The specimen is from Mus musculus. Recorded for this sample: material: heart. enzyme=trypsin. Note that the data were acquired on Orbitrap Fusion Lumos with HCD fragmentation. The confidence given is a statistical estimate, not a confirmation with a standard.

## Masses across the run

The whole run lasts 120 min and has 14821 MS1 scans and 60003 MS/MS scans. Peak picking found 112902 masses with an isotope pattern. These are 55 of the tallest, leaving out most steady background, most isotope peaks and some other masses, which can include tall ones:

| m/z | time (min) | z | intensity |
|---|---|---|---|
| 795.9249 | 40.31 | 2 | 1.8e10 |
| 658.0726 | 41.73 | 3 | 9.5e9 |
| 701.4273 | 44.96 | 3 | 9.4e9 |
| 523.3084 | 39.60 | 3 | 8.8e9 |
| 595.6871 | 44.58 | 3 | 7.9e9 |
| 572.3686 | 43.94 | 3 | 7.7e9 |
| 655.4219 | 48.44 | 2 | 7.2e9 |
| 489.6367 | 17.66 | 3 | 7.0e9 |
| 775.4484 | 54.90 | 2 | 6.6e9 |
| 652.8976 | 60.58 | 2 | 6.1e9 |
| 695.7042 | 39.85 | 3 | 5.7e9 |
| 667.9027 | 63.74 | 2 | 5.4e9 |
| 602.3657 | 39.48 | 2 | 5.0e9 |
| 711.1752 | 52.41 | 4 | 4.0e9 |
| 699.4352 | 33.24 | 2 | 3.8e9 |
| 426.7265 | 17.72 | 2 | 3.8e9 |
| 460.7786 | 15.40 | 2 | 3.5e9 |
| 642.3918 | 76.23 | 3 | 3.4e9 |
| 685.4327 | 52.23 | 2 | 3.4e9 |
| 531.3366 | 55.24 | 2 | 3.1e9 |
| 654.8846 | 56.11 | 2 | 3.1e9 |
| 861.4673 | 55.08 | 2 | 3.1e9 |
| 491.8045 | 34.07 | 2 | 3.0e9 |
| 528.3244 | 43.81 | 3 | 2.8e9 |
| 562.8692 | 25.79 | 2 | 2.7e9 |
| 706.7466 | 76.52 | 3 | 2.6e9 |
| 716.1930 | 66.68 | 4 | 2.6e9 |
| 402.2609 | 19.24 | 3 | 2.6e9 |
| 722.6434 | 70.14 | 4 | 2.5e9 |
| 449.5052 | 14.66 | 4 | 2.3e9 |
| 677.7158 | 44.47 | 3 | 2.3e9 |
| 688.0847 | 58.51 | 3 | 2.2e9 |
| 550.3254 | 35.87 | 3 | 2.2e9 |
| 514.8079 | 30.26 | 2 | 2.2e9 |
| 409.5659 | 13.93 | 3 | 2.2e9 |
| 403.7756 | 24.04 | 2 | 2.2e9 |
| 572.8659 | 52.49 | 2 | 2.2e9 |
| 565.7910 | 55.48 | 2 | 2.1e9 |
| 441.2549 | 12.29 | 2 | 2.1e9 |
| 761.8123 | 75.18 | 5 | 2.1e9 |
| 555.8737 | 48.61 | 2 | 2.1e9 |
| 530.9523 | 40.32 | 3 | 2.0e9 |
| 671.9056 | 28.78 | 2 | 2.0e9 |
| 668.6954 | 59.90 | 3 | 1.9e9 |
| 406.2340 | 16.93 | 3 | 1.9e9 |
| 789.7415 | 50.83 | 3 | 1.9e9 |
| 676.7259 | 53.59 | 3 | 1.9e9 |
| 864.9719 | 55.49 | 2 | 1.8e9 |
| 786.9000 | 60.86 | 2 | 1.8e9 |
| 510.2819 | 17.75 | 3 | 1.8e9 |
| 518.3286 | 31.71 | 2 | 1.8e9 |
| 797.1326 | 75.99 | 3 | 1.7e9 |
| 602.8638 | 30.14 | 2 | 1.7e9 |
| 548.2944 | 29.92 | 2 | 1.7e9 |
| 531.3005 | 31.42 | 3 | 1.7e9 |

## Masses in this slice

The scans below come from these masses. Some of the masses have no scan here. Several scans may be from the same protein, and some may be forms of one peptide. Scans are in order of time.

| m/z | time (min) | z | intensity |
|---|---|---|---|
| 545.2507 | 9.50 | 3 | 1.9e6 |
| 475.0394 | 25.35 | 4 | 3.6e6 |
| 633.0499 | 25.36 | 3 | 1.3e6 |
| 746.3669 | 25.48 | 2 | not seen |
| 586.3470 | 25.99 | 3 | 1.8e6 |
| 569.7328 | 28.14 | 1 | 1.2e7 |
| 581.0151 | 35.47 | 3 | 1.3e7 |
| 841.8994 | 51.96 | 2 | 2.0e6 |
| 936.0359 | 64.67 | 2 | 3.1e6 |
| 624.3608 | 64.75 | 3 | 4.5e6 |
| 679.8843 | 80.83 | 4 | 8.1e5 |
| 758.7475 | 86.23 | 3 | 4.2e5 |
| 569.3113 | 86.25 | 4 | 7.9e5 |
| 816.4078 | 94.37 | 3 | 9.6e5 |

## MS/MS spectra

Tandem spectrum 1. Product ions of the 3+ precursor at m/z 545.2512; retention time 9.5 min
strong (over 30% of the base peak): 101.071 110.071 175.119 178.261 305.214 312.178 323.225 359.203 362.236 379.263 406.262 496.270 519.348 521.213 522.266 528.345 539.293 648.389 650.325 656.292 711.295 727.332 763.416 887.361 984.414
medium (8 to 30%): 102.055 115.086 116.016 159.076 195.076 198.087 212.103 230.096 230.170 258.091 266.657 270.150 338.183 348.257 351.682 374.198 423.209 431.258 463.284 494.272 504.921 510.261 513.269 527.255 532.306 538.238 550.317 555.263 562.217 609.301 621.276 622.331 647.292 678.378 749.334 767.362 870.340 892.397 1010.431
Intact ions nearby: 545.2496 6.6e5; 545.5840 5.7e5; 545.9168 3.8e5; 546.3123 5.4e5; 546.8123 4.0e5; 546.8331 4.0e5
ID: (tmtpro)-GC(cam)QPC(cam)AC(cam)HPSR
Confidence: 0.99
Protein: Laminin subunit beta-2 (Lamb2, Q61292)
Identified fragments:
m/z 101.071: imm. Q
m/z 110.071: imm. H
m/z 175.119: y1
m/z 305.214: intact tag
m/z 359.203: y3
m/z 362.236: b1
m/z 494.272: a2
m/z 522.266: b2
m/z 622.331: a3
m/z 650.325: b3
m/z 656.292: y5
m/z 727.332: y6
m/z 870.340: y7-NH3
m/z 887.361: y7
m/z 984.414: y8

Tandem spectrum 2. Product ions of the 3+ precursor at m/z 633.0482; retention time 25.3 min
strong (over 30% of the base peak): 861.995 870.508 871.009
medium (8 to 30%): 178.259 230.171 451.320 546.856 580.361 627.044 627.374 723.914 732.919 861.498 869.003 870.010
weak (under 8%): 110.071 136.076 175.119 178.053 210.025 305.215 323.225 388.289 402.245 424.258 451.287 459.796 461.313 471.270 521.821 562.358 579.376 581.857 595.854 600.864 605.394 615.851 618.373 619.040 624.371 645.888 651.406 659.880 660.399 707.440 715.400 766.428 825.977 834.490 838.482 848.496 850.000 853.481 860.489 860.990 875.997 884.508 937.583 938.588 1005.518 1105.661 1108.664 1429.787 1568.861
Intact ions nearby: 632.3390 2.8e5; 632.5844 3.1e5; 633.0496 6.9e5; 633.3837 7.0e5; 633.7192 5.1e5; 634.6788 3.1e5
ID: (tmtpro)-RRTEVLMGAQK(tmtpro)
Confidence: 0.99
Protein: Laminin subunit beta-2 (Lamb2, Q61292)
Identified fragments:
m/z 305.215: intact tag
m/z 424.258: b4++
m/z 451.320: y1
m/z 461.313: b1
m/z 521.821: b6-NH3++
m/z 562.358: y2-NH3
m/z 579.376: y2
m/z 595.854: b7++
m/z 615.851: b8-NH3++
m/z 624.371: b8++
m/z 627.044: precursor-H2O+++
m/z 627.374: precursor-NH3+++
m/z 659.880: b9++
m/z 707.440: y4
m/z 715.400: b10-NH3++
m/z 723.914: b10++
m/z 838.482: y5
m/z 1429.787: b10-NH3

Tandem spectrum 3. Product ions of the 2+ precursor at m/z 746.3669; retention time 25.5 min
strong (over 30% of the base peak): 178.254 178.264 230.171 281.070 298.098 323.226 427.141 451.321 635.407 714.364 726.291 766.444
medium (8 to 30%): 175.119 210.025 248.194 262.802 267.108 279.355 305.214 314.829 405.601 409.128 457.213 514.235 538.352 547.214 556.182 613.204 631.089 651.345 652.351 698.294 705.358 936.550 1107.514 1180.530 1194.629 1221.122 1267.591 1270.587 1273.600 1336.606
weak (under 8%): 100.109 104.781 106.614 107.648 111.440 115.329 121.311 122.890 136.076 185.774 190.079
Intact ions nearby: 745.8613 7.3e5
ID: C(cam)HEEGLMPSK(tmtpro)
Confidence: 0.99
Protein: Laminin subunit beta-2 (Lamb2, Q61292)
Identified fragments:
m/z 298.098: b2
m/z 305.214: intact tag
m/z 409.128: b3-H2O
m/z 427.141: b3
m/z 451.321: y1
m/z 538.352: y2
m/z 556.182: b4
m/z 613.204: b5
m/z 635.407: y3
m/z 698.294: a6
m/z 726.291: b6
m/z 766.444: y4
m/z 936.550: y6
m/z 1194.629: y8

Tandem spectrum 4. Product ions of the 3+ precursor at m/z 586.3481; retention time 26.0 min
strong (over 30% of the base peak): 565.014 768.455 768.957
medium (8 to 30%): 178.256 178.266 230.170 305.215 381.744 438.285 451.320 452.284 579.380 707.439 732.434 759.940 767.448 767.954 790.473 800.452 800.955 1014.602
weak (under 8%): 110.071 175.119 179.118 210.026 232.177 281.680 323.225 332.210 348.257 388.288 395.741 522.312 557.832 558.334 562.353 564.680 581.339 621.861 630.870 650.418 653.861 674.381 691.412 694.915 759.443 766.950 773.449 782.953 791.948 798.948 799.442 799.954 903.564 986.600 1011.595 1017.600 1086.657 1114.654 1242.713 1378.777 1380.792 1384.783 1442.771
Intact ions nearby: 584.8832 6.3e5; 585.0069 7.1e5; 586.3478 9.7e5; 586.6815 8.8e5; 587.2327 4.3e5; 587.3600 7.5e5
Relative to scan 2, this peptide measures about 140.10 Da lighter. Shared peaks include that scan's y1, y2 and y4. Moved by the same mass, divided by the ion's charge: scan 2's b10++ to 653.861 (b9++ here).
ID: (tmtpro)-RTEVLM(ox)GAQK(tmtpro)
Confidence: 0.99
Protein: Laminin subunit beta-2 (Lamb2, Q61292)
Identified fragments:
m/z 305.215: intact tag
m/z 395.741: b4++
m/z 451.320: y1
m/z 452.284: b5++
m/z 565.014: precursor-CH4SO+++
m/z 579.380: y2
m/z 650.418: y3
m/z 653.861: b9++
m/z 674.381: b3-NH3
m/z 691.412: b3
m/z 707.439: y4
m/z 773.449: b4-NH3
m/z 790.473: b4
m/z 903.564: b5
m/z 986.600: b6-CH4SO
m/z 1114.654: b8-CH4SO
m/z 1242.713: b9-CH4SO

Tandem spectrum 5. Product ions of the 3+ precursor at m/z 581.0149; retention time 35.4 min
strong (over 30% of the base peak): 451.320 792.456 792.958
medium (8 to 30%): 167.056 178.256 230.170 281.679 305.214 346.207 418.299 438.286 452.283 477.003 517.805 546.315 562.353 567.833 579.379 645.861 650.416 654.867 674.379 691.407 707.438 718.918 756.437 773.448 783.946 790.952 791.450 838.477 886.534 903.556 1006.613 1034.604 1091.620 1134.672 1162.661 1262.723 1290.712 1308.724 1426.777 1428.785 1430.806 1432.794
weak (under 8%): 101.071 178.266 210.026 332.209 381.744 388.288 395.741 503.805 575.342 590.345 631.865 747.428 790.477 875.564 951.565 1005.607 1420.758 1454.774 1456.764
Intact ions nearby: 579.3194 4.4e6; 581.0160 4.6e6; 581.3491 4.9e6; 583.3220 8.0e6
Relative to scan 4, this peptide measures about 16.00 Da lighter. The peaks in common include scan 4's b4, b4++, b5, b5++, y1, y2, y3 and y4. Moved by the same mass, divided by the ion's charge: that scan's b9++ to 645.861.
ID: (tmtpro)-RTEVLMGAQK(tmtpro)
Confidence: 0.99
Protein: Laminin subunit beta-2 (Lamb2, Q61292)
Identified fragments:
m/z 101.071: imm. Q
m/z 281.679: y2-NH3++
m/z 305.214: intact tag
m/z 346.207: b3++
m/z 395.741: b4++
m/z 451.320: y1
m/z 452.283: b5++
m/z 517.805: b6++
m/z 546.315: b7++
m/z 575.342: precursor-NH3+++
m/z 579.379: y2
m/z 590.345: y8++
m/z 631.865: y9-H2O++
m/z 645.861: b9++
m/z 650.416: y3
m/z 674.379: b3-NH3
m/z 691.407: b3
m/z 707.438: y4
m/z 773.448: b4-NH3
m/z 790.477: b4
m/z 838.477: y5
m/z 875.564: a5
m/z 886.534: b5-NH3
m/z 903.556: b5
m/z 951.565: y6
m/z 1034.604: b6
m/z 1091.620: b7
m/z 1162.661: b8
m/z 1262.723: a9
m/z 1290.712: b9

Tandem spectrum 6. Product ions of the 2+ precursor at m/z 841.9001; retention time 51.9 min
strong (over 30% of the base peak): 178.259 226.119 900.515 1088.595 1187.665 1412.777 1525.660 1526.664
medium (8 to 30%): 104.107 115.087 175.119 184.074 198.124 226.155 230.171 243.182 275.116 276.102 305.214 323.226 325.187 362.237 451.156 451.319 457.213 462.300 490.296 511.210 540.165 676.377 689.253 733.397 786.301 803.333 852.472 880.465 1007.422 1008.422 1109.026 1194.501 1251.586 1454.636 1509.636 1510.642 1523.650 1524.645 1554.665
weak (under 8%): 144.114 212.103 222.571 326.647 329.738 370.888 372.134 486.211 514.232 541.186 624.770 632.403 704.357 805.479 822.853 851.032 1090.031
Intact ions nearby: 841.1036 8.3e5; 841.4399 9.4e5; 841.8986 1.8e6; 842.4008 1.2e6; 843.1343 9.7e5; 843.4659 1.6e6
ID: (tmtpro)-GQWGFPNC(cam)RPC(cam)
Confidence: 0.99
Protein: Laminin subunit beta-2 (Lamb2, Q61292)
Identified fragments:
m/z 276.102: y2
m/z 305.214: intact tag
m/z 362.237: b1
m/z 462.300: a2
m/z 490.296: b2
m/z 676.377: b3
m/z 689.253: y5-NH3
m/z 704.357: b9++
m/z 733.397: b4
m/z 786.301: y6-NH3
m/z 803.333: y6
m/z 852.472: a5
m/z 880.465: b5
m/z 1007.422: y8
m/z 1251.586: b8

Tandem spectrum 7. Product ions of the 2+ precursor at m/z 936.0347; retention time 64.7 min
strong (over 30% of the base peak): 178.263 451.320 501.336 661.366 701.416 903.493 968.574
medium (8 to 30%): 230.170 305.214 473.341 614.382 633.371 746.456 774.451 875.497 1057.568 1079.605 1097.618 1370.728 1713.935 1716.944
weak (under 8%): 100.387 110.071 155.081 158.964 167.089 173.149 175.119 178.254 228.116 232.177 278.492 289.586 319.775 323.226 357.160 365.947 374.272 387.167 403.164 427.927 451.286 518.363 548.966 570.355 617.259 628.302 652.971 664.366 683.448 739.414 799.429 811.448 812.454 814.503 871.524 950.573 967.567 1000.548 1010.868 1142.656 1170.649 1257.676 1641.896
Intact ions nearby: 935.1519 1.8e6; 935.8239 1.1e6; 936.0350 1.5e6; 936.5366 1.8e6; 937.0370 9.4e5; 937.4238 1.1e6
ID: (tmtpro)-PVC(cam)LEPGISYK(tmtpro)
Confidence: 0.99
Protein: Laminin subunit beta-2 (Lamb2, Q61292)
Identified fragments:
m/z 155.081: internal PG
m/z 305.214: intact tag
m/z 374.272: a1
m/z 403.164: internal C(cam)LE
m/z 451.320: y1
m/z 473.341: a2
m/z 501.336: b2
m/z 614.382: y2
m/z 633.371: a3
m/z 661.366: b3
m/z 701.416: y3
m/z 746.456: a4
m/z 774.451: b4
m/z 814.503: y4
m/z 871.524: y5
m/z 875.497: a5
m/z 903.493: b5
m/z 968.574: y6
m/z 1000.548: b6
m/z 1057.568: b7
m/z 1079.605: y7-H2O
m/z 1097.618: y7
m/z 1142.656: a8
m/z 1170.649: b8
m/z 1257.676: b9
m/z 1370.728: y9

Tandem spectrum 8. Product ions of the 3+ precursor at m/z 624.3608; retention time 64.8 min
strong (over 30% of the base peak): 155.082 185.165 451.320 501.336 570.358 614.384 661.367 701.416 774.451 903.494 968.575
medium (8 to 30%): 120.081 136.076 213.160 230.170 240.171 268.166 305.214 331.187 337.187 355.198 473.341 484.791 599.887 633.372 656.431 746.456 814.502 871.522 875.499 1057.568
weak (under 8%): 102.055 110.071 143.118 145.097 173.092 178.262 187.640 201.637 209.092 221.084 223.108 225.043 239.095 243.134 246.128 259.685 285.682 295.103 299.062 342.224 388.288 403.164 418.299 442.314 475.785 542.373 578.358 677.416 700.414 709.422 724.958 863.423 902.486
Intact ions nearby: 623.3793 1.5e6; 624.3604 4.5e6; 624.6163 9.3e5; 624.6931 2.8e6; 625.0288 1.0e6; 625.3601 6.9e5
Same neutral mass as scan 7, in a different charge state and at about the same time. Shared peaks include that scan's b5, b7, y1, y2, y3, y4, y5 and y6.
ID: (tmtpro)-PVC(cam)LEPGISYK(tmtpro)
Confidence: 0.99
Protein: Laminin subunit beta-2 (Lamb2, Q61292)
Identified fragments:
m/z 102.055: imm. E
m/z 136.076: imm. Y
m/z 155.082: internal PG
m/z 243.134: internal LE
m/z 268.166: internal PGI
m/z 305.214: intact tag
m/z 355.198: internal PGIS
m/z 403.164: internal C(cam)LE
m/z 451.320: y1
m/z 473.341: a2
m/z 475.785: y6-H2O++
m/z 484.791: y6++
m/z 501.336: b2
m/z 614.384: y2
m/z 633.372: a3
m/z 661.367: b3
m/z 701.416: y3
m/z 746.456: a4
m/z 774.451: b4
m/z 814.502: y4
m/z 871.522: y5
m/z 875.499: a5
m/z 903.494: b5
m/z 968.575: y6
m/z 1057.568: b7

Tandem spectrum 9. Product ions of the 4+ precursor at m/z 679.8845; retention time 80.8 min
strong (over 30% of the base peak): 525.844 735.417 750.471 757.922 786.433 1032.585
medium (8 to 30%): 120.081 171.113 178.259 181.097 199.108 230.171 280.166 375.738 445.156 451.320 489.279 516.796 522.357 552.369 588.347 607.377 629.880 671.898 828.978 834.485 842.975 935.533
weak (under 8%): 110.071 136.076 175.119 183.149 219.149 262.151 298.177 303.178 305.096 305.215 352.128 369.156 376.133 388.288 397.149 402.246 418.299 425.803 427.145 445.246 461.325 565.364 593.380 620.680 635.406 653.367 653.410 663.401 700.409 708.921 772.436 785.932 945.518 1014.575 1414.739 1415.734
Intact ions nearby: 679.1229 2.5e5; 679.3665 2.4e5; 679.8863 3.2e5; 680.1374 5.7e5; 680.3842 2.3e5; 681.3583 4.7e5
ID: (tmtpro)-IK(tmtpro)AEYEGDGIPTVFVSVAGR
Confidence: 0.99
Protein: Bifunctional phosphoribosylaminoimidazole carboxylase/phosphoribosylaminoimidazole succinocarboxamide synthetase (Paics, Q9DCL9)
Identified fragments:
m/z 120.081: imm. F
m/z 136.076: imm. Y
m/z 171.113: internal GI
m/z 175.119: y1
m/z 181.097: internal PT-H2O
m/z 199.108: internal PT
m/z 280.166: internal PTV-H2O
m/z 298.177: internal PTV
m/z 303.178: y3
m/z 305.215: intact tag
m/z 402.246: y4
m/z 418.299: b1
m/z 425.803: b2++
m/z 445.246: internal PTVF
m/z 461.325: b3++
m/z 489.279: y5
m/z 516.796: y10++
m/z 525.844: b4++
m/z 588.347: y6
m/z 607.377: b5++
m/z 671.898: b6++
m/z 700.409: b7++
m/z 735.417: y7
m/z 757.922: b8++
m/z 786.433: b9++
m/z 834.485: y8
m/z 842.975: b10++
m/z 935.533: y9
m/z 1014.575: y10-H2O
m/z 1032.585: y10

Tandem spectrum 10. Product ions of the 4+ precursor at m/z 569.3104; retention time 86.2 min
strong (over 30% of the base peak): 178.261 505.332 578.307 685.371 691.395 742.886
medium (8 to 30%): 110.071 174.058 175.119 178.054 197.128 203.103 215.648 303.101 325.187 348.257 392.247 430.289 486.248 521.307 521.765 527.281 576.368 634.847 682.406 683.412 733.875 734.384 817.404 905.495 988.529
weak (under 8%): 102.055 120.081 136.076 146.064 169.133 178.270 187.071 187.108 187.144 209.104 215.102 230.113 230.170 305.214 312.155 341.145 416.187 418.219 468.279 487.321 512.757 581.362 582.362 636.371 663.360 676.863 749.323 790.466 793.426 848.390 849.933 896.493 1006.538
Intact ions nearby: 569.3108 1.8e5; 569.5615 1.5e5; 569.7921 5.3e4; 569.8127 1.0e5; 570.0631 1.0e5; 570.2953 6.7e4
ID: (tmtpro)-SLADVDTILAHTMGDVRR
Confidence: 0.99
Protein: Laminin subunit beta-2 (Lamb2, Q61292)
Identified fragments:
m/z 110.071: imm. H
m/z 175.119: y1
m/z 187.071: internal AD
m/z 187.108: internal DV-CO
m/z 209.104: internal AH
m/z 215.102: internal DV
m/z 215.648: y3++
m/z 305.214: intact tag
m/z 392.247: b1
m/z 430.289: y3
m/z 486.248: y8++
m/z 487.321: b2-H2O
m/z 505.332: b2
m/z 512.757: y9-H2O++
m/z 521.765: y9++
m/z 576.368: b3
m/z 578.307: y10++
m/z 634.847: y11++
m/z 676.863: y12-NH3++
m/z 685.371: y12++
m/z 691.395: b4
m/z 733.875: y13-H2O++
m/z 742.886: y13++
m/z 790.466: b5
m/z 817.404: y7-NH3
m/z 849.933: y15++
m/z 905.495: b6
m/z 988.529: b7-H2O
m/z 1006.538: b7

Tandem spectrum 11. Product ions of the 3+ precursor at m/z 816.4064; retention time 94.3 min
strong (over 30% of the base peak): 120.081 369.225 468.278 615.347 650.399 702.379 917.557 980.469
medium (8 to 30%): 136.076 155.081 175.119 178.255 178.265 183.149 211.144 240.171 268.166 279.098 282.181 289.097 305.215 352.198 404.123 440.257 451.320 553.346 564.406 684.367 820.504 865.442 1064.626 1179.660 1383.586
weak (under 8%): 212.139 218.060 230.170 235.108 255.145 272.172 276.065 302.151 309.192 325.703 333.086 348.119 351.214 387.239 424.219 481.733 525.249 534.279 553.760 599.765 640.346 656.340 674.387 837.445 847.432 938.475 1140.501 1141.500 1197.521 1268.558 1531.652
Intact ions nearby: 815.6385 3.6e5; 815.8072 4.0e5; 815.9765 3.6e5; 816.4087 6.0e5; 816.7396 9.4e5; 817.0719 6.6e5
ID: (tmtpro)-YFSYDC(cam)GADFPGIPLAPPR
Confidence: 0.99
Protein: Laminin subunit beta-2 (Lamb2, Q61292)
Identified fragments:
m/z 120.081: imm. F
m/z 136.076: imm. Y
m/z 155.081: internal PG
m/z 175.119: y1
m/z 183.149: internal IP-CO
m/z 211.144: internal IP
m/z 218.060: internal C(cam)G
m/z 235.108: internal FS
m/z 255.145: y2-NH3
m/z 268.166: internal PGI
m/z 272.172: y2
m/z 276.065: internal DC(cam)
m/z 279.098: internal YD
m/z 282.181: internal PLA
m/z 289.097: internal C(cam)GA
m/z 302.151: internal FPG
m/z 305.215: intact tag
m/z 325.703: y6++
m/z 333.086: internal DC(cam)G
m/z 351.214: y3-H2O
m/z 352.198: y3-NH3
m/z 369.225: y3
m/z 404.123: internal DC(cam)GA
m/z 440.257: y4
m/z 468.278: b1
m/z 553.346: y5
m/z 615.347: b2
m/z 650.399: y6
m/z 674.387: a3
m/z 684.367: b3-H2O
m/z 702.379: b3
m/z 820.504: y8
m/z 837.445: a4
m/z 847.432: b4-H2O
m/z 865.442: b4
m/z 917.557: y9
m/z 980.469: b5
m/z 1064.626: y10
m/z 1140.501: b6
m/z 1141.500: b6 M+1
m/z 1179.660: y11
m/z 1197.521: b7
m/z 1268.558: b8
m/z 1383.586: b9

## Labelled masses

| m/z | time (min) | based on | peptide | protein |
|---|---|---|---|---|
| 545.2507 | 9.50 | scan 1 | (tmtpro)-GC(cam)QPC(cam)AC(cam)HPSR | Lamb2 |
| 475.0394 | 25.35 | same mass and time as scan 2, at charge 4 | (tmtpro)-RRTEVLMGAQK(tmtpro) | Lamb2 |
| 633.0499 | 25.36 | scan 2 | (tmtpro)-RRTEVLMGAQK(tmtpro) | Lamb2 |
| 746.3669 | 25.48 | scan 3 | C(cam)HEEGLMPSK(tmtpro) | Lamb2 |
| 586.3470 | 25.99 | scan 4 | (tmtpro)-RTEVLM(ox)GAQK(tmtpro) | Lamb2 |
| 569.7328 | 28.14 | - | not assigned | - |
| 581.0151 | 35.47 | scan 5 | (tmtpro)-RTEVLMGAQK(tmtpro) | Lamb2 |
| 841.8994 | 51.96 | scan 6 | (tmtpro)-GQWGFPNC(cam)RPC(cam) | Lamb2 |
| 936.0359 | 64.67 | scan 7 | (tmtpro)-PVC(cam)LEPGISYK(tmtpro) | Lamb2 |
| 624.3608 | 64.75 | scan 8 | (tmtpro)-PVC(cam)LEPGISYK(tmtpro) | Lamb2 |
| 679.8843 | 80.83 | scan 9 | (tmtpro)-IK(tmtpro)AEYEGDGIPTVFVSVAGR | Paics |
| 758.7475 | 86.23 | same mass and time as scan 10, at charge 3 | (tmtpro)-SLADVDTILAHTMGDVRR | Lamb2 |
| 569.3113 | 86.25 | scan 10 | (tmtpro)-SLADVDTILAHTMGDVRR | Lamb2 |
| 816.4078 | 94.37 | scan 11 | (tmtpro)-YFSYDC(cam)GADFPGIPLAPPR | Lamb2 |

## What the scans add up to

- Scans 1, 2, 3, 4, 5, 6, 7, 8, 10 and 11: 8 peptides of Laminin subunit beta-2 (Lamb2, Q61292). These scans cover residues 180-198, 683-693, 750-759, 868-878, 1092-1102, 1367-1377 and 1566-1583 of its 1799 residues.